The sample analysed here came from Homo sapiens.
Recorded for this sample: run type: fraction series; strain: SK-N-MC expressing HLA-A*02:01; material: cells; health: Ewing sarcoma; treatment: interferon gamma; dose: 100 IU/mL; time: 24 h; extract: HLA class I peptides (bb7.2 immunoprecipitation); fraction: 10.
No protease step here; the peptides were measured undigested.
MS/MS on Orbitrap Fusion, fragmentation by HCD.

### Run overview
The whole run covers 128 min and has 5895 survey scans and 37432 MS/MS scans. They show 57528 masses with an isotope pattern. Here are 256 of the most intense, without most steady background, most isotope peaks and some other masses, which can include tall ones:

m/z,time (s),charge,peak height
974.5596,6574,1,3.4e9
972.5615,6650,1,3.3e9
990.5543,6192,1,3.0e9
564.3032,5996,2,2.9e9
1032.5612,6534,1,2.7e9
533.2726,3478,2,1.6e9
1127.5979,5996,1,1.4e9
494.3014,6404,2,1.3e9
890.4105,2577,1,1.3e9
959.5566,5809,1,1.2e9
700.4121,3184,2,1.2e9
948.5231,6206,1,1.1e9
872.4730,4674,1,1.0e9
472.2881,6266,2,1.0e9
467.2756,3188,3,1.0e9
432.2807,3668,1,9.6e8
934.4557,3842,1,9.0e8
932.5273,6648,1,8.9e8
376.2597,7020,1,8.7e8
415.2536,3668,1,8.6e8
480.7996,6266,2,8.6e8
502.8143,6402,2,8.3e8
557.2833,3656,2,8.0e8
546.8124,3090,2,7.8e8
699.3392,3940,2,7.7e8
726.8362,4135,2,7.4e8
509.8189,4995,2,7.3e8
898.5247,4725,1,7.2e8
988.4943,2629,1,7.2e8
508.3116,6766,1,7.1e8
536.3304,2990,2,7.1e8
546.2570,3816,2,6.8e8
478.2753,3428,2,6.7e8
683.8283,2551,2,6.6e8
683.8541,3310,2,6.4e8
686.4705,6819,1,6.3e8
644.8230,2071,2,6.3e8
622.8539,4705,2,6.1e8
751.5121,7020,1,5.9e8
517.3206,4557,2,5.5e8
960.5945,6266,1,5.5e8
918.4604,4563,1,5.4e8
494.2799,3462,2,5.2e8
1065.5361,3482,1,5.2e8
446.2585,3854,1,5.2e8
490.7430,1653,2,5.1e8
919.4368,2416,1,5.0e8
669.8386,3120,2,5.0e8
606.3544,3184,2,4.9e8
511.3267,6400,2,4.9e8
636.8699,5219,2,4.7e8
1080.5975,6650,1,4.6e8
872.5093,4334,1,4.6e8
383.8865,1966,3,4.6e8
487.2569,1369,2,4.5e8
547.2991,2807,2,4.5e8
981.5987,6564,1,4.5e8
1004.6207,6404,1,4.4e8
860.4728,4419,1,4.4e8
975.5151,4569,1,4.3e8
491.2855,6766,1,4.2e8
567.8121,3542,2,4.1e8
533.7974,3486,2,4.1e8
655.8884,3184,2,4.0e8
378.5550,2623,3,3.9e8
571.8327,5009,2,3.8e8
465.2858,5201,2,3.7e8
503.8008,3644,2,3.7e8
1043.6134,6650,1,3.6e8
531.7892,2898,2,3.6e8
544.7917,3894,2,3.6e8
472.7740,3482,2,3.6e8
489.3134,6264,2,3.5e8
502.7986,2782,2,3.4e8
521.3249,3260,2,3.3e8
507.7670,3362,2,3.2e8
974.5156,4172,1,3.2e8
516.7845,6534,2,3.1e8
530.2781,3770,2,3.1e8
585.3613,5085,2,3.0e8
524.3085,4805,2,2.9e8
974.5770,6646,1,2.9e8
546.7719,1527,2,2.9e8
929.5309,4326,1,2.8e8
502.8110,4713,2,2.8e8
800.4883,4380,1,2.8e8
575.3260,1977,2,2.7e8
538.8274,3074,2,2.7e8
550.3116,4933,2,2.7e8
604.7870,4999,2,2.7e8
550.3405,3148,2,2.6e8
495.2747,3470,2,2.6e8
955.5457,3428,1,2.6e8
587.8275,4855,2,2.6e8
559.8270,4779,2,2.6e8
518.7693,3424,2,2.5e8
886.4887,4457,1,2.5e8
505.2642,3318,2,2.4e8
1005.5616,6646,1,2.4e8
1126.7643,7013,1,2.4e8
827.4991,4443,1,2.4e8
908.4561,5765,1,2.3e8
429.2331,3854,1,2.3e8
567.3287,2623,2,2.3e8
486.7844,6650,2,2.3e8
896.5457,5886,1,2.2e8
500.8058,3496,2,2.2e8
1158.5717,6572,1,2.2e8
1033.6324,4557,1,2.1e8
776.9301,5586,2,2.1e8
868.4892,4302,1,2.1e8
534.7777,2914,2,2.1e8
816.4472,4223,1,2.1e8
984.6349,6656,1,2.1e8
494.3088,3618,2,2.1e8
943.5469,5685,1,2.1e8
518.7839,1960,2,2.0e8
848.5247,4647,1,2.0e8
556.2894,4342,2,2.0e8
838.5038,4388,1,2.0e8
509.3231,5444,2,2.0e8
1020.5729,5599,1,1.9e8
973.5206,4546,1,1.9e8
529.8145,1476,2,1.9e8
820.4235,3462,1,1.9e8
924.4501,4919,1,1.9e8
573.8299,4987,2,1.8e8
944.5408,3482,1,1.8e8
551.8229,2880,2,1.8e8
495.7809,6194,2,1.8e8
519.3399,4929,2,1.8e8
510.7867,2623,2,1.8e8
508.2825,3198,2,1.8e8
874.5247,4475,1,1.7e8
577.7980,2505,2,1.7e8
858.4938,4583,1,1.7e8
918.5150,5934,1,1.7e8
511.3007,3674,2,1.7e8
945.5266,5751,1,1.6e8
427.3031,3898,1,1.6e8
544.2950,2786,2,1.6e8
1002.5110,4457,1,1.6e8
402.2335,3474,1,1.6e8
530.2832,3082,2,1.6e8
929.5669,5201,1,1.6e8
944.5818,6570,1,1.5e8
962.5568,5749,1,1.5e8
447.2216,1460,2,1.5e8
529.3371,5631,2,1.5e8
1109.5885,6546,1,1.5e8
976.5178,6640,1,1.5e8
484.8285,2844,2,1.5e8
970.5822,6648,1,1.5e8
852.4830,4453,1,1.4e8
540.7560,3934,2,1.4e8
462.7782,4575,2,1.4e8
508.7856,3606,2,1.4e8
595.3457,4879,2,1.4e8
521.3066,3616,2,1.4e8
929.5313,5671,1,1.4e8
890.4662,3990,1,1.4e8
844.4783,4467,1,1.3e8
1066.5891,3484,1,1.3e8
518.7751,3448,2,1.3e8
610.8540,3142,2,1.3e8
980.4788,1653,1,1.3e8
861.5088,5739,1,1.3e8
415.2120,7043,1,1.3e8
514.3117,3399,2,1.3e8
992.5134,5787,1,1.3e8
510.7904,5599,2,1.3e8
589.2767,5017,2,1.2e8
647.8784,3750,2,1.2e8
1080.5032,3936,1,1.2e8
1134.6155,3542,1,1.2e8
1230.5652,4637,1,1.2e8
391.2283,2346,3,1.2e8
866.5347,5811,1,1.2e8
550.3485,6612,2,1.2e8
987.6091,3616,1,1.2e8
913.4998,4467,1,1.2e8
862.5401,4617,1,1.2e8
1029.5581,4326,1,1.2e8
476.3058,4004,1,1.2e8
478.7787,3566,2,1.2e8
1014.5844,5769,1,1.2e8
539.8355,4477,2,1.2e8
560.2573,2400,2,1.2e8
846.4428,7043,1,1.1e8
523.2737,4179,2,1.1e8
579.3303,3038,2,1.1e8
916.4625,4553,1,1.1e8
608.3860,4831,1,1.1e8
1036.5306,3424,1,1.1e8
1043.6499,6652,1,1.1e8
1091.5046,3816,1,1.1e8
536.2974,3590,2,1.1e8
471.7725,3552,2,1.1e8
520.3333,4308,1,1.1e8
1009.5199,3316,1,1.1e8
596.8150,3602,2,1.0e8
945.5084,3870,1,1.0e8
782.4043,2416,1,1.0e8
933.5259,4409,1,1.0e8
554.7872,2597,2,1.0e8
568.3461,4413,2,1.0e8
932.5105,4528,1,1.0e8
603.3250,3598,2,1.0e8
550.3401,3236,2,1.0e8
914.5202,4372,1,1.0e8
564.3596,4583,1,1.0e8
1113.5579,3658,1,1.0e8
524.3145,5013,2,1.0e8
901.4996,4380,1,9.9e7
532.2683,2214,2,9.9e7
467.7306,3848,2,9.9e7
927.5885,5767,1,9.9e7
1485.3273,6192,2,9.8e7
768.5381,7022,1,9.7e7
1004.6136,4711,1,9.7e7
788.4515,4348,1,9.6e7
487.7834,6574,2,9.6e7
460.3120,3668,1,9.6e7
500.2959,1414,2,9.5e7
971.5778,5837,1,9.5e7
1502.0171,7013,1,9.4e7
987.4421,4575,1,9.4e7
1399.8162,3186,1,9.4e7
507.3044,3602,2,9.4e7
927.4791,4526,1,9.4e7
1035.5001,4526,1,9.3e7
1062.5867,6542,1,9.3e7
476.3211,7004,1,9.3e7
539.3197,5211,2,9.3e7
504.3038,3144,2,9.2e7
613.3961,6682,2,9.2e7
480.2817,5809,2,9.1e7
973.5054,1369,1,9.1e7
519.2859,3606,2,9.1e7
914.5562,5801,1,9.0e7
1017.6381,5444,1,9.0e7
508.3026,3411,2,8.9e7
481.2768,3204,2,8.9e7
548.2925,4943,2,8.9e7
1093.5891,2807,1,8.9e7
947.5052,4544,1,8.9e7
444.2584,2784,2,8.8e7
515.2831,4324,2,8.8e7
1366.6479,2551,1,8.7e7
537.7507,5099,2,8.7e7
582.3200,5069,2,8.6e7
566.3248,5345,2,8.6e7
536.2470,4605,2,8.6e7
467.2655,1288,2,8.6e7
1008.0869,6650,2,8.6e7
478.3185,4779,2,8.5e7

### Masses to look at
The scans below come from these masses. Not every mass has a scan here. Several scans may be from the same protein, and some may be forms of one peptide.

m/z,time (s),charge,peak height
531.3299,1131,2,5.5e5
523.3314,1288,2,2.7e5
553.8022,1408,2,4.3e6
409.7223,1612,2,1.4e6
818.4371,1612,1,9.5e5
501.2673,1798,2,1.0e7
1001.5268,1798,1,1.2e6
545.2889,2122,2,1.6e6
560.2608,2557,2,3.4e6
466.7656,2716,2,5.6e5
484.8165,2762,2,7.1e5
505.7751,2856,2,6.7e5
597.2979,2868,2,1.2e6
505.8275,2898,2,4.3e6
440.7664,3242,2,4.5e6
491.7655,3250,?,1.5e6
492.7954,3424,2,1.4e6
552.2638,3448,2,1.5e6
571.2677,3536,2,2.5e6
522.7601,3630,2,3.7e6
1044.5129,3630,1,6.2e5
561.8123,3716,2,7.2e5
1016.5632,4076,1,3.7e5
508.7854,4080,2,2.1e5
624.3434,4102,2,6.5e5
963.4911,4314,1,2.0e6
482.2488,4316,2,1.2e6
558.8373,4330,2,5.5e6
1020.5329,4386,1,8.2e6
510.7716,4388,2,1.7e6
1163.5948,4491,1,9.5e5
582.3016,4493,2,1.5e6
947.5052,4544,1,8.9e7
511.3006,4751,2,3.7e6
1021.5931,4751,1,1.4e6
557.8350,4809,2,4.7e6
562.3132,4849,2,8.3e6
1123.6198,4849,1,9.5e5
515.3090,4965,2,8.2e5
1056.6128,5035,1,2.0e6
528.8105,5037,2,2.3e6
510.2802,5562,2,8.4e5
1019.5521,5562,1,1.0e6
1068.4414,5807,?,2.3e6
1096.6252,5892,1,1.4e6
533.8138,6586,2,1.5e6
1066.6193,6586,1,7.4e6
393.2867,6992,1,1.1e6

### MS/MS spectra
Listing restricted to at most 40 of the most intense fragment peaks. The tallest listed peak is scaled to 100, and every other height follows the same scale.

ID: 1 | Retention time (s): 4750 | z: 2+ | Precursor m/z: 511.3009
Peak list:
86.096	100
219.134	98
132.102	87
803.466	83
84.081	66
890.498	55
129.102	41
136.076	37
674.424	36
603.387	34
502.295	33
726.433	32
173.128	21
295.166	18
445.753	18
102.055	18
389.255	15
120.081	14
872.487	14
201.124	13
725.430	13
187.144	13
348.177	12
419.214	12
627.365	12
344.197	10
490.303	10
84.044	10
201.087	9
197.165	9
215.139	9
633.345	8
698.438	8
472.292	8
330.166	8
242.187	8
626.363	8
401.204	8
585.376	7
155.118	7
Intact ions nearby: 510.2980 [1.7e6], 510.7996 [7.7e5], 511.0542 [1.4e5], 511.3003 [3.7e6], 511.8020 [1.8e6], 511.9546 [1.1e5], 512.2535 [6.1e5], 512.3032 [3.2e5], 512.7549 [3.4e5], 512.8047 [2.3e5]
Peptide: KLFTLAESL - 0.99
Source protein: Cystathionine gamma-lyase (CTH, P32929)
Identified fragments:
132.102	y1
219.134	y2
348.177	y3
419.214	y4
633.345	y6
242.187	b2
389.255	b3
490.303	b4
603.387	b5
674.424	b6
803.466	b7
890.498	b8
445.753	b8++
201.124	y2-H2O
330.166	y3-H2O
401.204	y4-H2O
472.292	b4-H2O
585.376	b5-H2O
872.487	b8-H2O
502.295	parent-H2O++
187.144	internal TL-CO
201.087	internal AE
215.139	internal TL
84.044	imm(E-H2O)
84.081	imm(K-NH3)
86.096	imm(L/I)
102.055	imm(E)
120.081	imm(F)

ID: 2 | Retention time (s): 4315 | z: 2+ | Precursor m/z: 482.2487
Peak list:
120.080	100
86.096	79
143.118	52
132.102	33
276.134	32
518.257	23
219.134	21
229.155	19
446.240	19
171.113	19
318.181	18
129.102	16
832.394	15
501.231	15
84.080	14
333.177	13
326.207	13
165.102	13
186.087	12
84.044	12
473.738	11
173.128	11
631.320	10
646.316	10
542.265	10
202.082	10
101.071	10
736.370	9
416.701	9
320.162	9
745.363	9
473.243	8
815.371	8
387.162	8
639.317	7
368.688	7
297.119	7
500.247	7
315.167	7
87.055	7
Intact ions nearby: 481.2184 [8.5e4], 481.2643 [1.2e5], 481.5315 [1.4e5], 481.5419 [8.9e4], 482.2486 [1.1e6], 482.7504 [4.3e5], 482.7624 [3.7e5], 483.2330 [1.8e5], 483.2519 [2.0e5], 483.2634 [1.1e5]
Peptide: GLFQGQNSL - 0.99
Source protein: Isochorismatase domain-containing protein 2 (ISOC2, Q96AB3)
Identified fragments:
132.102	y1
219.134	y2
333.177	y3
518.257	y5
646.316	y6
171.113	b2
318.181	b3
446.240	b4
631.320	b6
745.363	b7
832.394	b8
315.167	y3-H2O
500.247	y5-H2O
501.231	y5-NH3
815.371	b8-NH3
143.118	a2
473.243	parent-H2O++
473.738	parent-NH3++
186.087	internal QG
202.082	internal NS
276.134	internal FQ
387.162	internal GQNS
84.044	imm(Q-NH3)
86.096	imm(L/I)
87.055	imm(N)
101.071	imm(Q)
120.080	imm(F)

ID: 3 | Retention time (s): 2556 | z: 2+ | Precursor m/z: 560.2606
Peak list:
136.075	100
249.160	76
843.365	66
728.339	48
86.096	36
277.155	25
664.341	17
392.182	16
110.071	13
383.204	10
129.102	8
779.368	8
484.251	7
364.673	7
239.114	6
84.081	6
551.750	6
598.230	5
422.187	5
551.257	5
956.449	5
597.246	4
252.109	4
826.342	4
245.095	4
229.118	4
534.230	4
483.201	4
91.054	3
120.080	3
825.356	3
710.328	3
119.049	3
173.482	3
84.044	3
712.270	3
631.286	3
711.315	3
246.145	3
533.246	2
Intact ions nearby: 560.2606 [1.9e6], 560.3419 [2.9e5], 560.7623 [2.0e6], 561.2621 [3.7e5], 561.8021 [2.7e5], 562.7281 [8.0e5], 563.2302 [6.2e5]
Peptide: YIDPM(+15.99)THNL - 0.99
Source protein: DnaJ homolog subfamily C member 28 (DNAJC28, Q9NX36)
Identified fragments:
246.145	y2
383.204	y3
484.251	y4
631.286	y5
728.339	y6
364.673	y6++
843.365	y7
422.187	y7++
956.449	y8
277.155	b2
392.182	b3
229.118	y2-NH3
664.341	y6-CH4SO
710.328	y6-H2O
711.315	y6-NH3
779.368	y7-CH4SO
825.356	y7-H2O
826.342	y7-NH3
249.160	a2
551.257	parent-H2O++
551.750	parent-NH3++
239.114	internal TH
245.095	internal PM(+15.99)
252.109	internal HN
483.201	internal PM(+15.99)TH
597.246	internal PM(+15.99)THN
86.096	imm(L/I)
110.071	imm(H)
136.075	imm(Y)

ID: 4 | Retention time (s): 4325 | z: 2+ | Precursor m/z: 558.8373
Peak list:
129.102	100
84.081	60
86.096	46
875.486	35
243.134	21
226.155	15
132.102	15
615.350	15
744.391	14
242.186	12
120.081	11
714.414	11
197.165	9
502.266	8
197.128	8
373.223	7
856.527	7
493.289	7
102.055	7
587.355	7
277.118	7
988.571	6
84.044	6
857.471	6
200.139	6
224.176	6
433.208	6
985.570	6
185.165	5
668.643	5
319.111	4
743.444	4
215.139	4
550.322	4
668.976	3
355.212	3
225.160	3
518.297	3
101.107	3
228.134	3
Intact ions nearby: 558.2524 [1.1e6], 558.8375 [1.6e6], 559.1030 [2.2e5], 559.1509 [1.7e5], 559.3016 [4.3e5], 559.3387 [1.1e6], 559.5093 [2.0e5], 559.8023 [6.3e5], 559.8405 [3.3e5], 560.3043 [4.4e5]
Peptide: KLPKFEIEL - 0.99
Source protein: Regulator of MON1-CCZ1 complex (RMC1, Q96DM3)
Identified fragments:
132.102	y1
875.486	y7
988.571	y8
242.186	b2
743.444	b6
856.527	b7
985.570	b8
493.289	b8++
243.134	y2-H2O
857.471	y7-H2O
224.176	b2-H2O
225.160	b2-NH3
101.107	a1
550.322	parent-NH3++
373.223	internal PKF
502.266	internal PKFE
518.297	internal KFEI
615.350	internal PKFEI
744.391	internal PKFEIE
84.044	imm(E-H2O)
84.081	imm(K-NH3)
86.096	imm(L/I)
102.055	imm(E)
120.081	imm(F)

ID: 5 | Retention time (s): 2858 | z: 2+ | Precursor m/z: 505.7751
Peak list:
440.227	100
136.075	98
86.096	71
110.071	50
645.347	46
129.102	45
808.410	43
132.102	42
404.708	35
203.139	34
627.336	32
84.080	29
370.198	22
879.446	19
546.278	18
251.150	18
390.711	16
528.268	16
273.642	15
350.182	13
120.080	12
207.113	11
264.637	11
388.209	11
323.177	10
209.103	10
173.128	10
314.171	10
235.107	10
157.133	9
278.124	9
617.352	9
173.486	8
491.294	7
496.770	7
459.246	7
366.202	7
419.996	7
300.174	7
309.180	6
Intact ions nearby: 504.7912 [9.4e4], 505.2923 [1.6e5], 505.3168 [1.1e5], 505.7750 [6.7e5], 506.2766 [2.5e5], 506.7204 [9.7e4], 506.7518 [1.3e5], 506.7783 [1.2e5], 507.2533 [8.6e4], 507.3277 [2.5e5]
Peptide: HLHASVYAL - 0.99
Source protein: Hamartin (TSC1, Q92574)
Identified fragments:
132.102	y1
203.139	y2
366.202	y3
251.150	b2
388.209	b3
459.246	b4
546.278	b5
273.642	b5++
645.347	b6
323.177	b6++
808.410	b7
404.708	b7++
879.446	b8
440.227	b8++
370.198	b3-H2O
528.268	b5-H2O
264.637	b5-H2O++
627.336	b6-H2O
314.171	b6-H2O++
617.352	a6
496.770	parent-H2O++
207.113	internal YA-CO
209.103	internal HA
235.107	internal YA
86.096	imm(L/I)
110.071	imm(H)
136.075	imm(Y)

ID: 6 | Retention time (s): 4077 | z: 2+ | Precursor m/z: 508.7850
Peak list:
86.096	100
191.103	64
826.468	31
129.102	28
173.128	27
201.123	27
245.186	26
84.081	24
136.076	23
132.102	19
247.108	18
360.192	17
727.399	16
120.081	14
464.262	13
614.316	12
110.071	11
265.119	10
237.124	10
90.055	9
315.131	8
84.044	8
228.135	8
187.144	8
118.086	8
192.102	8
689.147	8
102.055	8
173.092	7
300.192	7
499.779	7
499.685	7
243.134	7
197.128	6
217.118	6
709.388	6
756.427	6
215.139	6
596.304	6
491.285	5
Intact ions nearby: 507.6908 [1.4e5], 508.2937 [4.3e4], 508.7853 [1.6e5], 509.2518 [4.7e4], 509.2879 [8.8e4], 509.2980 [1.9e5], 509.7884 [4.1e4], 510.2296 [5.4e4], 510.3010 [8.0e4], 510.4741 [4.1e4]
Peptide: SLVQGELVTA - 0.90; alternatively KSPDSVLVTA - 0.10
The fragments do not clearly separate these candidates.
Source protein: Alpha-adducin (ADD1, P35611)
Identified fragments, taking the likeliest candidate:
90.055	y1
191.103	y2
201.123	b2
300.192	b3
614.316	b6
727.399	b7
826.468	b8
173.092	y2-H2O
596.304	b6-H2O
709.388	b7-H2O
173.128	a2
499.779	parent-H2O++
215.139	internal EL-CO
228.135	internal VQ
243.134	internal EL
315.131	internal QGE
84.044	imm(E-H2O)
86.096	imm(L/I)
102.055	imm(E)

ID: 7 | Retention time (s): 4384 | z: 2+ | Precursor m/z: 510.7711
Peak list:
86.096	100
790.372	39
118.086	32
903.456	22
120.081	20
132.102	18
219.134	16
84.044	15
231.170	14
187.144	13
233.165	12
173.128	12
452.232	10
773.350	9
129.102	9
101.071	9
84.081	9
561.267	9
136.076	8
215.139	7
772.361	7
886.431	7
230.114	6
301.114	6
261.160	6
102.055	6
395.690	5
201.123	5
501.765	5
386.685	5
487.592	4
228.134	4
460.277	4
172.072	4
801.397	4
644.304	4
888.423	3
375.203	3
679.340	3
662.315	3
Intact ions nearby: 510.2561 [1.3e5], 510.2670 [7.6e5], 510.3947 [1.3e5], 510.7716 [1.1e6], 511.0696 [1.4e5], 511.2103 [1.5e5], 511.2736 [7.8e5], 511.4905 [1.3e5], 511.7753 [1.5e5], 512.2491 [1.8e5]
Peptide: FLNGETQIV - 0.99
Source protein: Calcium-dependent secretion activator 2 (CADPS2, Q86UW7)
Identified fragments:
118.086	y1
231.170	y2
460.277	y4
261.160	b2
375.203	b3
561.267	b5
662.315	b6
790.372	b7
903.456	b8
644.304	b6-H2O
772.361	b7-H2O
773.350	b7-NH3
886.431	b8-NH3
233.165	a2
501.765	parent-H2O++
172.072	internal NG
228.134	internal LN
230.114	internal TQ
301.114	internal NGE
84.044	imm(E-H2O)
86.096	imm(L/I)
101.071	imm(Q)
102.055	imm(E)
120.081	imm(F)

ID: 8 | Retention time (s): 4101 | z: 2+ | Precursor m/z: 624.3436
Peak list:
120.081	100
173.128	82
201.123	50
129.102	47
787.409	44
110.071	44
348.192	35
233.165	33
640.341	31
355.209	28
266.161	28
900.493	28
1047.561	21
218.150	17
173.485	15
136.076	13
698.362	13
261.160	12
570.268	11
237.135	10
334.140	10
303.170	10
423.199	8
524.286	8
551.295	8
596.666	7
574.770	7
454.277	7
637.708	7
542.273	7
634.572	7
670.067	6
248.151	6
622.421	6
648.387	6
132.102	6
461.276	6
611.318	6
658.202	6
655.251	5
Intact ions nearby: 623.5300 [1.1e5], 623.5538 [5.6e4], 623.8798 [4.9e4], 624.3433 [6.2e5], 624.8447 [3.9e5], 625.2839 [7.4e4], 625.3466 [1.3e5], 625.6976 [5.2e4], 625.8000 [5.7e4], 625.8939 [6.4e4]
Peptide: SLFLFGEVHKA - 0.99
Source protein: Protein MCM10 homolog (MCM10, Q7L590)
Identified fragments:
218.150	y2
355.209	y3
454.277	y4
640.341	y6
787.409	y7
900.493	y8
1047.561	y9
524.286	y9++
201.123	b2
348.192	b3
461.276	b4
173.128	a2
233.165	internal LF-CO
237.135	internal VH
261.160	internal LF
266.161	internal HK
334.140	internal FGE
423.199	internal GEVH
110.071	imm(H)
120.081	imm(F)

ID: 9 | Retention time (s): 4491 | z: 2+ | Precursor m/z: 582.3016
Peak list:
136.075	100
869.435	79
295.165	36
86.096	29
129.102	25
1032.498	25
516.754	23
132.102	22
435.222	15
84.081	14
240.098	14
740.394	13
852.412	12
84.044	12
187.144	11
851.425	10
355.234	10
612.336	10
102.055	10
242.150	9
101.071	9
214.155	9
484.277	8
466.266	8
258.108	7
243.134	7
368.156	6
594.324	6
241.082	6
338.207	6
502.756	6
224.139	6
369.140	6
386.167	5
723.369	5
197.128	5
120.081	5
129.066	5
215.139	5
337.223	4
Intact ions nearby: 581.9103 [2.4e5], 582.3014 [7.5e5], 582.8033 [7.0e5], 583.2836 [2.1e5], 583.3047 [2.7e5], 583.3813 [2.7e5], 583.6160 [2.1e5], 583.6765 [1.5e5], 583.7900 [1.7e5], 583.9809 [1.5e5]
Peptide: QLLEQQEYL - 0.99
Source protein: Dixin (DIXDC1, Q155Q3)
Identified fragments:
132.102	y1
295.165	y2
242.150	b2
355.234	b3
484.277	b4
612.336	b5
740.394	b6
869.435	b7
1032.498	b8
224.139	b2-H2O
337.223	b3-H2O
338.207	b3-NH3
466.266	b4-H2O
594.324	b5-H2O
723.369	b6-NH3
851.425	b7-H2O
852.412	b7-NH3
101.071	a1
214.155	a2
215.139	internal LE-CO
240.098	internal EQ-H2O
243.134	internal LE
258.108	internal EQ
368.156	internal EQQ-H2O
386.167	internal EQQ
84.044	imm(E-H2O)
86.096	imm(L/I)
102.055	imm(E)
136.075	imm(Y)

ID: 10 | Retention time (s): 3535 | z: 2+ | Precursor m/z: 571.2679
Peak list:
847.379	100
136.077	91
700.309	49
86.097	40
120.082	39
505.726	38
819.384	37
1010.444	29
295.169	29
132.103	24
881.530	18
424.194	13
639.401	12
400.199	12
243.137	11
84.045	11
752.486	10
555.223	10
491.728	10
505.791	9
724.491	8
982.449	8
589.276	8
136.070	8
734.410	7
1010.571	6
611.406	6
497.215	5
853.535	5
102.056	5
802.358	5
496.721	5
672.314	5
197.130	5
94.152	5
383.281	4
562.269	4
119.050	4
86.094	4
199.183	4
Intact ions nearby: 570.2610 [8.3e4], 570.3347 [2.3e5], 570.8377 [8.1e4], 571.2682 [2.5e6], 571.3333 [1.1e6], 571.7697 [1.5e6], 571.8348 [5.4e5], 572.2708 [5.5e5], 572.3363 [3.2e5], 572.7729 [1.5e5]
Peptide: RQDGDQFYI - 0.98
Source protein: Cellular retinoic acid-binding protein 1 (CRABP1, P29762)
Identified fragments:
132.103	y1
295.169	y2
400.199	b3
700.309	b6
847.379	b7
424.194	b7++
1010.444	b8
505.726	b8++
555.223	b5-NH3
496.721	b8-H2O++
497.215	b8-NH3++
672.314	a6
819.384	a7
982.449	a8
562.269	parent-H2O++
84.045	imm(Q-NH3)
86.097	imm(L/I)
120.082	imm(F)
136.077	imm(Y)
Another precursor seems to contribute: LLRQQIEEL (2+, m/z 571.33): b3 383.281, b5 639.401, b6 752.486, b7 881.530, b8 1010.571

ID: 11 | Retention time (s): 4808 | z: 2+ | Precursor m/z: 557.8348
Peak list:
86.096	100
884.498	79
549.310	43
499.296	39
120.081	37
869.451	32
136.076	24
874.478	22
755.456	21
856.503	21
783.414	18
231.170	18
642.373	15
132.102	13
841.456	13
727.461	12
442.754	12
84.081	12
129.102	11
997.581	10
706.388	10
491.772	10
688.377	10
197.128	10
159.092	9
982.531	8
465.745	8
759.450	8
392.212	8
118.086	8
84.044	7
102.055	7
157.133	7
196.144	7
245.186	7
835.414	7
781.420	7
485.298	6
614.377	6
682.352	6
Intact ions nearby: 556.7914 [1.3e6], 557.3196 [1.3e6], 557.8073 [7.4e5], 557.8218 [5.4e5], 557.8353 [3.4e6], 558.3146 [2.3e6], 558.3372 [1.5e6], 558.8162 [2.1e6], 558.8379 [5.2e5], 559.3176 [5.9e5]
Peptide: FLRGPALELV - 0.90
Source protein: Separin (ESPL1, Q14674)
Identified fragments:
118.086	y1
231.170	y2
642.373	b6
755.456	b7
884.498	b8
442.754	b8++
997.581	b9
499.296	b9++
614.377	a6
727.461	a7
856.503	a8
84.044	imm(E-H2O)
86.096	imm(L/I)
102.055	imm(E)
120.081	imm(F)

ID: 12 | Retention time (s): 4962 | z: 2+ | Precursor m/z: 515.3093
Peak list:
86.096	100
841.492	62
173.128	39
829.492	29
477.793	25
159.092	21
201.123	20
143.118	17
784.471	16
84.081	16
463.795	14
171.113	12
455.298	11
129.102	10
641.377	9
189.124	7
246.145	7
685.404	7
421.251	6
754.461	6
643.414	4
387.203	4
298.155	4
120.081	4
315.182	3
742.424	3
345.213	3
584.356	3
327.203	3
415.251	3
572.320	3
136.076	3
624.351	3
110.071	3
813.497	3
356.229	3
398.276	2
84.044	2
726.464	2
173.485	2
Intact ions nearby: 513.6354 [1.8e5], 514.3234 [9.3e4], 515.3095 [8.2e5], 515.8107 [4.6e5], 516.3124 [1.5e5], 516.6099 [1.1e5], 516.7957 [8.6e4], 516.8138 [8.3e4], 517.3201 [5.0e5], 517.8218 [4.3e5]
Peptide: SLWKGLVGIG - 0.99
Source protein: ER membrane protein complex subunit 5 (MMGT1, Q8N4V1)
Identified fragments:
189.124	y2
246.145	y3
345.213	y4
643.414	y7
829.492	y8
415.251	y8++
201.123	b2
387.203	b3
572.320	b5
685.404	b6
784.471	b7
841.492	b8
421.251	b8++
477.793	b9++
171.113	y2-H2O
327.203	y4-H2O
173.128	a2
813.497	a8
315.182	internal WK
398.276	internal KGLV
84.081	imm(K-NH3)
86.096	imm(L/I)
159.092	imm(W)

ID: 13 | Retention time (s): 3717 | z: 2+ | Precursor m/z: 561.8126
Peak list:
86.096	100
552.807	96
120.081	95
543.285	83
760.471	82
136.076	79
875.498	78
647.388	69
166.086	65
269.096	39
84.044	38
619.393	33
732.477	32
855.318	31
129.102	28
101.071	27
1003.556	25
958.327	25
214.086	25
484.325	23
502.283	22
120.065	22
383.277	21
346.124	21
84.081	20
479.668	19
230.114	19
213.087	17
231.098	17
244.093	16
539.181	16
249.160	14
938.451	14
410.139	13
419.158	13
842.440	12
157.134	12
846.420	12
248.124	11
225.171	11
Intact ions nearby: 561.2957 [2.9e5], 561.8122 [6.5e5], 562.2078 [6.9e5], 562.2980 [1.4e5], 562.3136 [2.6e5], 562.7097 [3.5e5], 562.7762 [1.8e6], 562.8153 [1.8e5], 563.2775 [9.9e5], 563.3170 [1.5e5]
Peptide: RLITYLDQT - 0.99
Source protein: Cullin-4B (CUL4B, Q13620)
Identified fragments:
120.065	y1
248.124	y2
383.277	b3
484.325	b4
647.388	b5
760.471	b6
875.498	b7
1003.556	b8
502.283	b8++
230.114	y2-H2O
231.098	y2-NH3
346.124	y3-NH3
619.393	a5
732.477	a6
552.807	parent-H2O++
244.093	internal DQ
84.044	imm(Q-NH3)
86.096	imm(L/I)
101.071	imm(Q)
136.076	imm(Y)
Another precursor seems to contribute: FM(+15.99)DESTQCF (2+, m/z 562.21): y1 166.086, y2 269.096, b3 410.139, b4 539.181, b7 855.318, b8 958.327

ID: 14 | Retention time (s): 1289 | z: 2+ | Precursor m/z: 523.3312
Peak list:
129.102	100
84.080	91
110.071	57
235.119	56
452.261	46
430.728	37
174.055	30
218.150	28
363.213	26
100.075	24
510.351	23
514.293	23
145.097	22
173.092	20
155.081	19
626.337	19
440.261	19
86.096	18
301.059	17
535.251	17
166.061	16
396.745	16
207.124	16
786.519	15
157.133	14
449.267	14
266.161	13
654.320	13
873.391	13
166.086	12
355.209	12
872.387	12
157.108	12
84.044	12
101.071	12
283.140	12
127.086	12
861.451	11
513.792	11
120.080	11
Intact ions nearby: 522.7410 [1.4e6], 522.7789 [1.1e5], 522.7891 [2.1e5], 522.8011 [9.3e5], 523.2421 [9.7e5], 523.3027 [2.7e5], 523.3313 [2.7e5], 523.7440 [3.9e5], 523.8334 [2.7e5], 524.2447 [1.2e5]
Peptide: KMKGKNKLV - 0.55; alternatively KMKGKLKNV - 0.05
The fragments do not clearly separate these candidates.
Identified fragments, taking the likeliest candidate:
786.519	y7
100.075	y1-H2O
84.080	imm(K-NH3)
86.096	imm(L/I)

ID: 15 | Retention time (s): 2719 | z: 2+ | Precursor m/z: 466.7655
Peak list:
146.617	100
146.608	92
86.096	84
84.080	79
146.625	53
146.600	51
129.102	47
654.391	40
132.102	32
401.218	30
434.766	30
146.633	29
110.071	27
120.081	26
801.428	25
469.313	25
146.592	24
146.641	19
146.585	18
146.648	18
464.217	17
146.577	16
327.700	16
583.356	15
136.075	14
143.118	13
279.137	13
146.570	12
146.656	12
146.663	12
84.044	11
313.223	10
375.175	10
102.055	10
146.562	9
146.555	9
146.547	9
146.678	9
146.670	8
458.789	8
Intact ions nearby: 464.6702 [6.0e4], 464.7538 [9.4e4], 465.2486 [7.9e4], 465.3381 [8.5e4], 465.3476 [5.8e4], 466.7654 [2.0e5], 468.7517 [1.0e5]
Peptide: KALGVNAM(+15.99)L - 0.99
Source protein: Cellular retinoic acid-binding protein 1 (CRABP1, P29762)
Identified fragments:
132.102	y1
279.137	y2
464.217	y4
313.223	b3
469.313	b5
583.356	b6
654.391	b7
327.700	b7++
801.428	b8
401.218	b8++
434.766	parent-CH4SO++
84.080	imm(K-NH3)
86.096	imm(L/I)

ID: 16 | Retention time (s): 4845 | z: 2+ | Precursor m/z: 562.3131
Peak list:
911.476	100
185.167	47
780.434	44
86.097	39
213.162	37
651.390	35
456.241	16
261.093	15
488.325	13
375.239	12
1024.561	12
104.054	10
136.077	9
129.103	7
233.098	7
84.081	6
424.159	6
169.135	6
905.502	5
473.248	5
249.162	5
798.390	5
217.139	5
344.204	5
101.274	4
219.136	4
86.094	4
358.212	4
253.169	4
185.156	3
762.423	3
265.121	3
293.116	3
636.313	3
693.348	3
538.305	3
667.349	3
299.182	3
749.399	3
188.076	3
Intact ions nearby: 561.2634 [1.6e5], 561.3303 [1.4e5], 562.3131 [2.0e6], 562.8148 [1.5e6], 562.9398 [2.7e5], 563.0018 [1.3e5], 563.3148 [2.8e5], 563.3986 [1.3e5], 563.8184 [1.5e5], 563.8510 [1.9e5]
Peptide: VLMEYIRSL - 0.99
Source protein: Regulator of MON1-CCZ1 complex (RMC1, Q96DM3)
Identified fragments:
219.136	y2
375.239	y3
488.325	y4
651.390	y5
780.434	y6
911.476	y7
456.241	y7++
1024.561	y8
213.162	b2
344.204	b3
473.248	b4
636.313	b5
749.399	b6
905.502	b7
358.212	y3-NH3
762.423	y6-H2O
185.167	a2
233.098	internal ME-CO
261.093	internal ME
265.121	internal EY-CO
293.116	internal EY
424.159	internal MEY
86.097	imm(L/I)
104.054	imm(M)
136.077	imm(Y)

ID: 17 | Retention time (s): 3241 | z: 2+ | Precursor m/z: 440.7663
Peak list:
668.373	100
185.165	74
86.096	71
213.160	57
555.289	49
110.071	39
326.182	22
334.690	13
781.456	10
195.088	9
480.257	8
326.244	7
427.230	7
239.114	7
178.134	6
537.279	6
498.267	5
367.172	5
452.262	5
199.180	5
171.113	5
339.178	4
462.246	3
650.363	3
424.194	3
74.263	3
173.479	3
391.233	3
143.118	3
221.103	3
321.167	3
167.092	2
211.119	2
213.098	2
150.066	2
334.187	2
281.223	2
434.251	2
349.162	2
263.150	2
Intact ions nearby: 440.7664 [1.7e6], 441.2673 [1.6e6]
Peptide: VLLGATHGL - 0.99
Source protein: NPC intracellular cholesterol transporter 1 (NPC1, O15118)
Identified fragments:
326.182	y3
427.230	y4
498.267	y5
555.289	y6
668.373	y7
334.690	y7++
781.456	y8
391.233	y8++
213.160	b2
326.244	b3
171.113	y2-H2O
480.257	y5-H2O
537.279	y6-H2O
650.363	y7-H2O
185.165	a2
167.092	internal HG-CO
195.088	internal HG
211.119	internal TH-CO
221.103	internal TH-H2O
239.114	internal TH
367.172	internal GATH
86.096	imm(L/I)
110.071	imm(H)

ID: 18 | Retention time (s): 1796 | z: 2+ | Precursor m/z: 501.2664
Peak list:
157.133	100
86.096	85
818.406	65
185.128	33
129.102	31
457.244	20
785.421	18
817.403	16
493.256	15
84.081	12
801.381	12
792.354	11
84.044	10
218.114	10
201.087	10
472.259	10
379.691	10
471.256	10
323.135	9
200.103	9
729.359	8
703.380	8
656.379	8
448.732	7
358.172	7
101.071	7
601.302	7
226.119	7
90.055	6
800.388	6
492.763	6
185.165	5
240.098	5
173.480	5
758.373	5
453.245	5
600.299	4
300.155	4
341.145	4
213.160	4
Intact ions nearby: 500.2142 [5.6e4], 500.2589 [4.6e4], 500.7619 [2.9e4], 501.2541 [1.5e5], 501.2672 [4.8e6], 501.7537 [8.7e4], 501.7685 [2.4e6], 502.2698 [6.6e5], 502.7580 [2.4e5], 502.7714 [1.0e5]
Peptide: AIDNKIEQA - 0.99
Source protein: TSC22 domain family protein 1 (TSC22D1, Q15714) (or a close relative)
Identified fragments:
90.055	y1
218.114	y2
817.403	y7
185.128	b2
300.155	b3
200.103	y2-H2O
201.087	y2-NH3
157.133	a2
358.172	internal DNK
471.256	internal IDNK
84.044	imm(E-H2O)
84.081	imm(K-NH3)
86.096	imm(L/I)
101.071	imm(Q)

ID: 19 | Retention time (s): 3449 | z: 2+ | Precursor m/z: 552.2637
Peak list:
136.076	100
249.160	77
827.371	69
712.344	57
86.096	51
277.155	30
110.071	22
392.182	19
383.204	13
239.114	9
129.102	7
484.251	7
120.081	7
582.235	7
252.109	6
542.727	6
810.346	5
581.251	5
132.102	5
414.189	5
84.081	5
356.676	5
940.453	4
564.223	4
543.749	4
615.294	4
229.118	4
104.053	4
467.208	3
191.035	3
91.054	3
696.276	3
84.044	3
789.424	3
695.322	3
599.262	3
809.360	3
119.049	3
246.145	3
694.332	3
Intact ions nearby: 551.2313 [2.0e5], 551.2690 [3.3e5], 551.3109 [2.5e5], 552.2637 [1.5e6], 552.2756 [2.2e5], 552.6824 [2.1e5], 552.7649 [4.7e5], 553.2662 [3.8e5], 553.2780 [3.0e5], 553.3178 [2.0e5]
Against scan 3, the neutral mass is about 15.99 Da lighter. Recurring here: that scan's b2, b3, y2, y3 and y4. Moved by the same mass, divided by the ion's charge: that scan's y5 to 615.294, y6 to 712.344, y6++ to 356.676, y7 to 827.371, y7++ to 414.189.
Peptide: YIDPMTHNL - 0.99
Source protein: DnaJ homolog subfamily C member 28 (DNAJC28, Q9NX36)
Identified fragments:
132.102	y1
246.145	y2
383.204	y3
484.251	y4
615.294	y5
712.344	y6
356.676	y6++
827.371	y7
414.189	y7++
940.453	y8
277.155	b2
392.182	b3
229.118	y2-NH3
694.332	y6-H2O
695.322	y6-NH3
809.360	y7-H2O
810.346	y7-NH3
249.160	a2
543.749	parent-NH3++
239.114	internal TH
252.109	internal HN
467.208	internal PMTH
581.251	internal PMTHN
86.096	imm(L/I)
104.053	imm(M)
110.071	imm(H)
136.076	imm(Y)

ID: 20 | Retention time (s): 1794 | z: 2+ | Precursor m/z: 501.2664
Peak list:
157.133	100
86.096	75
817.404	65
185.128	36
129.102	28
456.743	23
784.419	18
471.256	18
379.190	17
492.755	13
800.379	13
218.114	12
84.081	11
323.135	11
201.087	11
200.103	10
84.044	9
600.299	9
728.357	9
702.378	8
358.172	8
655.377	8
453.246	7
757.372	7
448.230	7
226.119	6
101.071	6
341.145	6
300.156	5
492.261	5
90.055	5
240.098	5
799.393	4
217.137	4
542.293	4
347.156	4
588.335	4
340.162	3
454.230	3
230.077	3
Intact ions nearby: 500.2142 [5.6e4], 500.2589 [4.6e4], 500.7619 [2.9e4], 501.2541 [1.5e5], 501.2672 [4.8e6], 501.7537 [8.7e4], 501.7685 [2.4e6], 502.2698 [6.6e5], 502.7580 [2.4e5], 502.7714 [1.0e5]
Same precursor as scan 18 and at about the same time. Recurring here: scan 18's b2, b3, y1, y2 and y7.
Peptide: AIDNKIEQA - 0.99
Source protein: TSC22 domain family protein 1 (TSC22D1, Q15714) (or a close relative)
Identified fragments:
90.055	y1
218.114	y2
347.156	y3
588.335	y5
702.378	y6
817.404	y7
185.128	b2
300.156	b3
542.293	b5
655.377	b6
784.419	b7
456.743	b8++
200.103	y2-H2O
201.087	y2-NH3
799.393	y7-H2O
800.379	y7-NH3
448.230	b8-NH3++
157.133	a2
492.261	parent-H2O++
492.755	parent-NH3++
230.077	internal DN
358.172	internal DNK
471.256	internal IDNK
84.044	imm(E-H2O)
84.081	imm(K-NH3)
86.096	imm(L/I)
101.071	imm(Q)

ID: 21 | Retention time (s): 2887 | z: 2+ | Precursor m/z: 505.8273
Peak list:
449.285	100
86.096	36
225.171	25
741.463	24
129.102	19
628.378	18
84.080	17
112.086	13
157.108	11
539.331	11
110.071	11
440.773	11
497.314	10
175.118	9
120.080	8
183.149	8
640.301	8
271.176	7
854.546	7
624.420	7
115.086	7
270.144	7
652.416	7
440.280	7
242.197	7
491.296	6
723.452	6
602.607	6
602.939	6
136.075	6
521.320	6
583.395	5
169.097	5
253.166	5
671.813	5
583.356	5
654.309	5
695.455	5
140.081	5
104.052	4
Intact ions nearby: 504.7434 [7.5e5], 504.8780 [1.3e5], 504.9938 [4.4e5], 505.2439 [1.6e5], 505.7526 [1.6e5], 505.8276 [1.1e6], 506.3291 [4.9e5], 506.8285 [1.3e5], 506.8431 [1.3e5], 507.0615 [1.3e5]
Peptide: not identified

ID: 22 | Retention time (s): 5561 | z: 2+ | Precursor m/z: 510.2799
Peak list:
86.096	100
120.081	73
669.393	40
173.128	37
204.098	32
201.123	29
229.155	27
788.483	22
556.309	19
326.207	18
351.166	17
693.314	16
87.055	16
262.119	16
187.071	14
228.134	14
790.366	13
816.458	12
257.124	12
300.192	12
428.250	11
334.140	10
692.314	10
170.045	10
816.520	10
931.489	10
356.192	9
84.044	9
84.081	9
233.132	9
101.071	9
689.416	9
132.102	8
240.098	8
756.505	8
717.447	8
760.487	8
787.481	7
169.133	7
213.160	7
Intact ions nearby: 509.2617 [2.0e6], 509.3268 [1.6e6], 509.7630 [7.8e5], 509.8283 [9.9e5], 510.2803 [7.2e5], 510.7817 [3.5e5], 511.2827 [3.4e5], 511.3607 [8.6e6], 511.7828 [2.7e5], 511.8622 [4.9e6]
Peptide: SLVQQIFNA - 0.99
Source protein: NPC intracellular cholesterol transporter 1 (NPC1, O15118)
Identified fragments:
204.098	y2
351.166	y3
201.123	b2
300.192	b3
428.250	b4
556.309	b5
669.393	b6
816.458	b7
187.071	y2-NH3
334.140	y3-NH3
173.128	a2
213.160	internal LV
228.134	internal VQ
257.124	internal QQ
262.119	internal FN
356.192	internal VQQ
84.044	imm(Q-NH3)
86.096	imm(L/I)
87.055	imm(N)
101.071	imm(Q)
120.081	imm(F)

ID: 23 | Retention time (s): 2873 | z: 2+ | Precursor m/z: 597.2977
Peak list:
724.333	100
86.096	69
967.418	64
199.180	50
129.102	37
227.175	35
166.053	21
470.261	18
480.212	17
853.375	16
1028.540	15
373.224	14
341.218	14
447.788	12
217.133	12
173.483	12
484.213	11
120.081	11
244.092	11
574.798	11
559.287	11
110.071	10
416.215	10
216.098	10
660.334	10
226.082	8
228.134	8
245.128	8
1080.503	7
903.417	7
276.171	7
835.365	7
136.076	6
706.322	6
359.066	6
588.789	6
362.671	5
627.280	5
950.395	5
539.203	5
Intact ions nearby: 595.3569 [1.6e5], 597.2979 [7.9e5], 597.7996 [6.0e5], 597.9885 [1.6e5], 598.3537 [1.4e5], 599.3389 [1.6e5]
Peptide: ILNEPFKGEM(+15.99) - 0.99
Source protein: Chromodomain-helicase-DNA-binding protein 4 (CHD4, Q14839)
Identified fragments:
166.053	y1
480.212	y4
627.280	y5
724.333	y6
362.671	y6++
853.375	y7
967.418	y8
484.213	y8++
1080.503	y9
227.175	b2
341.218	b3
470.261	b4
1028.540	b9
416.215	y4-CH4SO
660.334	y6-CH4SO
706.322	y6-H2O
835.365	y7-H2O
903.417	y8-CH4SO
950.395	y8-NH3
199.180	a2
588.789	parent-NH3++
216.098	internal NE-CO
217.133	internal PF-CO
226.082	internal NE-H2O
228.134	internal LN
244.092	internal NE
245.128	internal PF
276.171	internal FK
373.224	internal PFK
559.287	internal PFKGE
86.096	imm(L/I)
120.081	imm(F)

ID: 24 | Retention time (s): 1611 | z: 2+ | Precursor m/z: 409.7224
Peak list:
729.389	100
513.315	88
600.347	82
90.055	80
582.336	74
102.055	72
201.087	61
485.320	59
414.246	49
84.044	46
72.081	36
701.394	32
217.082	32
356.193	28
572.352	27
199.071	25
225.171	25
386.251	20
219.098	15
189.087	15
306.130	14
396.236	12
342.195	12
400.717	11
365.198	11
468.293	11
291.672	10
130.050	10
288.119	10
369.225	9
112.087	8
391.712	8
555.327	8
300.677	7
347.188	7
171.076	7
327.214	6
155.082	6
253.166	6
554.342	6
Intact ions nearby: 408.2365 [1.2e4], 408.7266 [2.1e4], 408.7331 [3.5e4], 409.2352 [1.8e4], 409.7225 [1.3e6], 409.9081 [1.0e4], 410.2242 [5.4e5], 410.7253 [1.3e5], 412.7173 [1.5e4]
Peptide: RLGSVSEA - 0.99
Source protein: Separin (ESPL1, Q14674)
Identified fragments:
90.055	y1
219.098	y2
306.130	y3
327.214	b3
414.246	b4
513.315	b5
600.347	b6
300.677	b6++
729.389	b7
365.198	b7++
201.087	y2-H2O
288.119	y3-H2O
253.166	b2-NH3
396.236	b4-H2O
582.336	b6-H2O
291.672	b6-H2O++
356.193	b7-H2O++
386.251	a4
485.320	a5
572.352	a6
701.394	a7
400.717	parent-H2O++
189.087	internal SE-CO
199.071	internal SE-H2O
217.082	internal SE
72.081	imm(V)
84.044	imm(E-H2O)
102.055	imm(E)
112.087	imm(R-NH3)

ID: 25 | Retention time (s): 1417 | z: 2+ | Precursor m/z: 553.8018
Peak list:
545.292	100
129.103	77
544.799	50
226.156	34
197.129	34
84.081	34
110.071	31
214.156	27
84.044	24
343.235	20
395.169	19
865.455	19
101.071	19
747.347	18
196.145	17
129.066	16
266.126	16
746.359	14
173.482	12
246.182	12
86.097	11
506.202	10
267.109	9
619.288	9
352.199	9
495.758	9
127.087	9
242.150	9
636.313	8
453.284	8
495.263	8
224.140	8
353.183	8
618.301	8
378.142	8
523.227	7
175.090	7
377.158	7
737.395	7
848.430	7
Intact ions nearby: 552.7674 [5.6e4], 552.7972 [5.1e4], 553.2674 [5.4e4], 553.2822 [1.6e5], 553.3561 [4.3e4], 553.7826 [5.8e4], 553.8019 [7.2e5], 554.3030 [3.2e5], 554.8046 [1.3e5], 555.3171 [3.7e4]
Peptide: QIQEHQPKV - 0.99
Source protein: Ribonuclease P protein subunit p40 (RPP40, O75818)
Identified fragments:
246.182	y2
343.235	y3
737.395	y6
865.455	y7
242.150	b2
636.313	b5
495.263	b8++
453.284	y4-H2O
848.430	y7-NH3
224.140	b2-H2O
352.199	b3-H2O
353.183	b3-NH3
618.301	b5-H2O
619.288	b5-NH3
746.359	b6-H2O
747.347	b6-NH3
101.071	a1
214.156	a2
544.799	parent-H2O++
545.292	parent-NH3++
226.156	internal PK
266.126	internal HQ
267.109	internal EH
377.158	internal QEH-H2O
395.169	internal QEH
523.227	internal QEHQ
84.044	imm(E-H2O)
84.081	imm(K-NH3)
86.097	imm(L/I)
110.071	imm(H)

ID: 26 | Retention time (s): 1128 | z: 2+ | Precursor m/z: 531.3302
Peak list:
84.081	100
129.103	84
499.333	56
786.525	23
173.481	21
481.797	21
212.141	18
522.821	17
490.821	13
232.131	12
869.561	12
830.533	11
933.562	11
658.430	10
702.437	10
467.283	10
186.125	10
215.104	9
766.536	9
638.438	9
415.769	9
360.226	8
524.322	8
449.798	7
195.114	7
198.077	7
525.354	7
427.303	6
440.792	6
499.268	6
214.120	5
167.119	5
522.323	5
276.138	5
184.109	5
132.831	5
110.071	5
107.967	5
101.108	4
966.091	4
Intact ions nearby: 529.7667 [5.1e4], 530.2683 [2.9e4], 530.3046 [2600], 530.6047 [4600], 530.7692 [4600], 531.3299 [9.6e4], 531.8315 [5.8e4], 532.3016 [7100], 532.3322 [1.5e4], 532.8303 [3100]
Peptide: KM(+15.99)KGKLKNV - 0.99
Source protein: Helicase-like transcription factor (HLTF, Q14527)
Identified fragments:
232.131	y2
360.226	y3
658.430	y6
786.525	y7
933.562	y8
467.283	y8++
276.138	b2
702.437	b6
830.533	b7
415.769	b7++
214.120	y2-H2O
215.104	y2-NH3
869.561	y8-CH4SO
212.141	b2-CH4SO
525.354	b5-CH4SO
638.438	b6-CH4SO
766.536	b7-CH4SO
101.108	a1
499.333	parent-CH4SO++
522.323	parent-H2O++
522.821	parent-NH3++
427.303	internal KGKL
84.081	imm(K-NH3)

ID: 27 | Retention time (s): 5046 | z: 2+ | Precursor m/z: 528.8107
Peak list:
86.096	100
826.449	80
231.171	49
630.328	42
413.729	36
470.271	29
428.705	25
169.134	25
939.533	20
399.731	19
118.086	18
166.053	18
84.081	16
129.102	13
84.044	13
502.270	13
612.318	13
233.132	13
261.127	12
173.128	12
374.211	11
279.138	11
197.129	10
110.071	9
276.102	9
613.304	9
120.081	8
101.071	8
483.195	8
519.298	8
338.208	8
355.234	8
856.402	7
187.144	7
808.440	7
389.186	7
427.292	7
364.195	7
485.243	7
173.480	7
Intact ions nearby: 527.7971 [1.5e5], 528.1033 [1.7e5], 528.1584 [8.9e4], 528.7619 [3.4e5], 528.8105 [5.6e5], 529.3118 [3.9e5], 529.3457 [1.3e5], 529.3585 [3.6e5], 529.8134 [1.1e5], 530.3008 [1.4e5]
Peptide: QLLM(+15.99)QPVLV - 0.99
Source protein: Large proline-rich protein BAG6 (BAG6, P46379)
Identified fragments:
118.086	y1
231.171	y2
427.292	y4
355.234	b3
502.270	b4
630.328	b5
826.449	b7
939.533	b8
338.208	b3-NH3
485.243	b4-NH3
612.318	b5-H2O
613.304	b5-NH3
808.440	b7-H2O
101.071	a1
169.134	internal PV-CO
197.129	internal PV
233.132	internal LM(+15.99)-CO
261.127	internal LM(+15.99)
276.102	internal M(+15.99)Q
374.211	internal LLM(+15.99)
389.186	internal LM(+15.99)Q
84.044	imm(Q-NH3)
86.096	imm(L/I)

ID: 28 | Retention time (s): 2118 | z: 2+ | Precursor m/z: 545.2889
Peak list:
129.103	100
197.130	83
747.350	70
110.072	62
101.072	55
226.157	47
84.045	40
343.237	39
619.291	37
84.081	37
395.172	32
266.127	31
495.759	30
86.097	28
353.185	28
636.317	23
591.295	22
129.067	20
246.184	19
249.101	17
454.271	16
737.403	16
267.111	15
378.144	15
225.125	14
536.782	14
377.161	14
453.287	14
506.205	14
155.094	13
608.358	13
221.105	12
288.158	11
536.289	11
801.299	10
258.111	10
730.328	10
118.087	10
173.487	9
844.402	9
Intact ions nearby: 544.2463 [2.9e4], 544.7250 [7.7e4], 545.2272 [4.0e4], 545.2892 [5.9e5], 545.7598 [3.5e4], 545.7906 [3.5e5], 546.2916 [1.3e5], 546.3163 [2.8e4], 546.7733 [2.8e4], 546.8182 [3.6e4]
Against scan 25, this peptide measures about 17.03 Da lighter. Shared peaks include that scan's y2, y3 and y6. Moved by the same mass: that scan's b2 to 225.125, b5 to 619.291.
Peptide: (-17.03)-QIQEHQPKV - 0.99
Source protein: Ribonuclease P protein subunit p40 (RPP40, O75818)
Identified fragments:
118.087	y1
246.184	y2
343.237	y3
608.358	y5
737.403	y6
225.125	b2
353.185	b3
619.291	b5
747.350	b6
844.402	b7
453.287	y4-H2O
454.271	y4-NH3
730.328	b6-NH3
84.045	a1
197.130	a2
591.295	a5
536.289	parent-H2O++
536.782	parent-NH3++
226.157	internal PK
249.101	internal EH-H2O
258.111	internal QE
266.127	internal HQ
267.111	internal EH
377.161	internal QEH-H2O
395.172	internal QEH
84.081	imm(K-NH3)
86.097	imm(L/I)
101.072	imm(Q)
110.072	imm(H)

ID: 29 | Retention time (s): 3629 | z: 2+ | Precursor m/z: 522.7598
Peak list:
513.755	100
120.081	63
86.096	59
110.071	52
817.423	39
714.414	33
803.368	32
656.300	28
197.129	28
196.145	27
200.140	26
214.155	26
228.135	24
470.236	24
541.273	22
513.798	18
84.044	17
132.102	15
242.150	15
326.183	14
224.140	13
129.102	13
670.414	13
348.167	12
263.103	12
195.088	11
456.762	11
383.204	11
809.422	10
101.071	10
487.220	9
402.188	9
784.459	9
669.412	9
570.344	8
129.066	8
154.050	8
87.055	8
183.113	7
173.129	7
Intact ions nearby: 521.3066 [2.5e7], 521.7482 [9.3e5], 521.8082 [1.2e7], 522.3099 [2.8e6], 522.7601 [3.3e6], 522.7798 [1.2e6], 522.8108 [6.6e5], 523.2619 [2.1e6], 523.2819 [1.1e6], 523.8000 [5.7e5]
Peptide: QLFDASGHGL - 0.99
Source protein: Separin (ESPL1, Q14674)
Identified fragments:
132.102	y1
326.183	y3
383.204	y4
470.236	y5
541.273	y6
656.300	y7
803.368	y8
402.188	y8++
242.150	b2
224.140	b2-H2O
487.220	b4-NH3
101.071	a1
214.155	a2
513.755	parent-H2O++
195.088	internal GH
263.103	internal FD
84.044	imm(Q-NH3)
86.096	imm(L/I)
110.071	imm(H)
120.081	imm(F)

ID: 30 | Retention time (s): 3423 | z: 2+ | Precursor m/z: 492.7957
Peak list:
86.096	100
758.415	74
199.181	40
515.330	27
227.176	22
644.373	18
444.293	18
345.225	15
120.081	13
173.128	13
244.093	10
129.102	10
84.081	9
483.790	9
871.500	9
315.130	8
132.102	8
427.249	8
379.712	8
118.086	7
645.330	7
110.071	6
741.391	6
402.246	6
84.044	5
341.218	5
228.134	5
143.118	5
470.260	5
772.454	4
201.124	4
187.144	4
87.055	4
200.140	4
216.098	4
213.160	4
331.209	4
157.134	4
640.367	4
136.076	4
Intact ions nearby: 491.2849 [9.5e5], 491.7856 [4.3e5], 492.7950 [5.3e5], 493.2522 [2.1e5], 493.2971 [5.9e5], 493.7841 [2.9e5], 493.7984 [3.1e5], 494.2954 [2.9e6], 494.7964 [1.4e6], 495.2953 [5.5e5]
Peptide: LLNEAVGRL - 0.99
Source protein: Separin (ESPL1, Q14674)
Identified fragments:
132.102	y1
345.225	y3
444.293	y4
515.330	y5
644.373	y6
758.415	y7
379.712	y7++
871.500	y8
227.176	b2
341.218	b3
470.260	b4
640.367	b6
427.249	b8++
741.391	y7-NH3
199.181	a2
483.790	parent-H2O++
200.140	internal LN-CO
216.098	internal NE-CO
228.134	internal LN
244.093	internal NE
315.130	internal NEA
84.044	imm(E-H2O)
86.096	imm(L/I)
87.055	imm(N)

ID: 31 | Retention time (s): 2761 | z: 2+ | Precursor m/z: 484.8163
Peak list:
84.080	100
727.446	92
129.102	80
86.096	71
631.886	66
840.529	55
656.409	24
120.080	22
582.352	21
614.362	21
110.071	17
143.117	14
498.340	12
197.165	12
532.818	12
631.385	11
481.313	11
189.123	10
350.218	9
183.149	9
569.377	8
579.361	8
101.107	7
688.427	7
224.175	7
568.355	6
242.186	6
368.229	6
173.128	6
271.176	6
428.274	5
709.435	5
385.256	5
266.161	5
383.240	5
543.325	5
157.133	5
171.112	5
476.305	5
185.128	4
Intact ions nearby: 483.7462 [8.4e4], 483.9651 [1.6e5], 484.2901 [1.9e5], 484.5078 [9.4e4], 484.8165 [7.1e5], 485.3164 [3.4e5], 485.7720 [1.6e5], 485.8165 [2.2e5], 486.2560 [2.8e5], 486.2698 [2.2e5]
Peptide: KLASAPLRL - 0.99
Source protein: Separin (ESPL1, Q14674)
Identified fragments:
498.340	y4
569.377	y5
656.409	y6
727.446	y7
840.529	y8
242.186	b2
271.176	y2-NH3
481.313	y4-NH3
709.435	y7-H2O
224.175	b2-H2O
101.107	a1
476.305	parent-NH3++
157.133	internal LA-CO
185.128	internal LA
84.080	imm(K-NH3)
86.096	imm(L/I)

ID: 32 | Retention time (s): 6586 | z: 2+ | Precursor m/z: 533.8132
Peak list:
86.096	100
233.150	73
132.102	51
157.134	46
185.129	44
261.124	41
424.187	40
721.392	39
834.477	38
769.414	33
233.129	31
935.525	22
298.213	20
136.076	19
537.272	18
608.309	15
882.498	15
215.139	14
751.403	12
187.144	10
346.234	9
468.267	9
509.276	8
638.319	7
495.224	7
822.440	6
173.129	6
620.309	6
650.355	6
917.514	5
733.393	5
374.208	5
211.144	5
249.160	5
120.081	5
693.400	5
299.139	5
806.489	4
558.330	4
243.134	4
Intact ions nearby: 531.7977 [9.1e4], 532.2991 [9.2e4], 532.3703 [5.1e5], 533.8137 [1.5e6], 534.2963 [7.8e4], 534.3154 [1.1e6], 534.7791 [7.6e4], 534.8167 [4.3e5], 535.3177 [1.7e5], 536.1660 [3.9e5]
Peptide: AILPYYITL - 0.98
Source protein: Voltage-gated potassium channel regulatory subunit KCNG1 (KCNG1, Q9UIX4)
Identified fragments:
132.102	y1
233.150	y2
346.234	y3
769.414	y6
882.498	y7
185.129	b2
298.213	b3
558.330	b5
721.392	b6
834.477	b7
935.525	b8
215.139	y2-H2O
751.403	y6-H2O
917.514	b8-H2O
157.134	a2
693.400	a6
211.144	internal LP
233.129	internal PY-CO
261.124	internal PY
374.208	internal LPY
424.187	internal PYY
537.272	internal LPYY
638.319	internal PYYIT
86.096	imm(L/I)
136.076	imm(Y)

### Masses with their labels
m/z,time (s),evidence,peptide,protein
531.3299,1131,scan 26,KM(+15.99)KGKLKNV,HLTF
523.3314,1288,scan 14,KMKGKNKLV (uncertain),-
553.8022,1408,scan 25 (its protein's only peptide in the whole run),QIQEHQPKV,RPP40 (rests on one peptide)
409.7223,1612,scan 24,RLGSVSEA,ESPL1
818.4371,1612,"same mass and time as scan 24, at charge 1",RLGSVSEA,ESPL1
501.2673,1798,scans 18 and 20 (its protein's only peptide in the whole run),AIDNKIEQA,TSC22D1 (or a close relative) (rests on one peptide)
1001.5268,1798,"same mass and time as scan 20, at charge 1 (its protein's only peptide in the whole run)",AIDNKIEQA,TSC22D1 (or a close relative) (rests on one peptide)
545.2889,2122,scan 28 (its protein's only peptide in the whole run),(-17.03)-QIQEHQPKV,RPP40 (rests on one peptide)
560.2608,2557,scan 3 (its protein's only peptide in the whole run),YIDPM(+15.99)THNL,DNAJC28 (rests on one peptide)
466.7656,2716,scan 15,KALGVNAM(+15.99)L,CRABP1
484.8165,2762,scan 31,KLASAPLRL,ESPL1
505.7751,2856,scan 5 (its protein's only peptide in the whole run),HLHASVYAL,TSC1 (rests on one peptide)
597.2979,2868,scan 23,ILNEPFKGEM(+15.99),CHD4
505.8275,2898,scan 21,no label,-
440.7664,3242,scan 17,VLLGATHGL,NPC1
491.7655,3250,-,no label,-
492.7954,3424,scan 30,LLNEAVGRL,ESPL1
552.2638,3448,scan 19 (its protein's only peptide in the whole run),YIDPMTHNL,DNAJC28 (rests on one peptide)
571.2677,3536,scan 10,RQDGDQFYI,CRABP1
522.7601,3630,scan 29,QLFDASGHGL,ESPL1
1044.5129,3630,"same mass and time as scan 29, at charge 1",QLFDASGHGL,ESPL1
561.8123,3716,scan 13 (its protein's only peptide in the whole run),RLITYLDQT,CUL4B (rests on one peptide)
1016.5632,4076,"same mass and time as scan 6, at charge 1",SLVQGELVTA,ADD1
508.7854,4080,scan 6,SLVQGELVTA,ADD1
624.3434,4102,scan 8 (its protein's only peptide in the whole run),SLFLFGEVHKA,MCM10 (rests on one peptide)
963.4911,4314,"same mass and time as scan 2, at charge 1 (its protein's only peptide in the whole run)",GLFQGQNSL,ISOC2 (rests on one peptide)
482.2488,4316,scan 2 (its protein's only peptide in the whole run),GLFQGQNSL,ISOC2 (rests on one peptide)
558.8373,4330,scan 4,KLPKFEIEL,RMC1
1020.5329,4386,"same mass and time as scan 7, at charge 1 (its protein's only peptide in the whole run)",FLNGETQIV,CADPS2 (rests on one peptide)
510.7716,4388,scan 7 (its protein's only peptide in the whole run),FLNGETQIV,CADPS2 (rests on one peptide)
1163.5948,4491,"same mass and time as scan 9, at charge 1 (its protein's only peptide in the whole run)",QLLEQQEYL,DIXDC1 (rests on one peptide)
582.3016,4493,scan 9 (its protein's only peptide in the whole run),QLLEQQEYL,DIXDC1 (rests on one peptide)
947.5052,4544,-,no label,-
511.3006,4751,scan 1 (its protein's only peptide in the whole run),KLFTLAESL,CTH (rests on one peptide)
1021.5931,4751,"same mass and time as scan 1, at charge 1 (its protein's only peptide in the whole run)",KLFTLAESL,CTH (rests on one peptide)
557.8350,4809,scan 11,FLRGPALELV,ESPL1
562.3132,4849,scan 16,VLMEYIRSL,RMC1
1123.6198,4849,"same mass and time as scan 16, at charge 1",VLMEYIRSL,RMC1
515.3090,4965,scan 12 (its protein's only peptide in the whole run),SLWKGLVGIG,MMGT1 (rests on one peptide)
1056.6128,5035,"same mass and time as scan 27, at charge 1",QLLM(+15.99)QPVLV,BAG6
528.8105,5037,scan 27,QLLM(+15.99)QPVLV,BAG6
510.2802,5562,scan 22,SLVQQIFNA,NPC1
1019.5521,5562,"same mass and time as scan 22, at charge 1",SLVQQIFNA,NPC1
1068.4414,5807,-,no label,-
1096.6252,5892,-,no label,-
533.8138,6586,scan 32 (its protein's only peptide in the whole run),AILPYYITL,KCNG1 (rests on one peptide)
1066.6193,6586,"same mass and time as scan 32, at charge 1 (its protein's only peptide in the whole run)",AILPYYITL,KCNG1 (rests on one peptide)
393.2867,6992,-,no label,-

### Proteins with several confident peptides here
- Scans 4 and 16: 2 peptides of Regulator of MON1-CCZ1 complex (RMC1, Q96DM3). These scans cover residues 189-197 and 482-490 of its 657 residues.
- Scans 10 and 15: 2 peptides of Cellular retinoic acid-binding protein 1 (CRABP1, P29762). These scans cover residues 21-29 and 45-53 of its 137 residues.
- Scans 11, 24, 29, 30 and 31: 5 peptides of Separin (ESPL1, Q14674). These scans cover residues 203-212, 1000-1007, 1100-1109, 1322-1330 and 1872-1880 of its 2120 residues.
- Scans 17 and 22: 2 peptides of NPC intracellular cholesterol transporter 1 (NPC1, O15118). These scans cover residues 918-926 and 1233-1241 of its 1278 residues.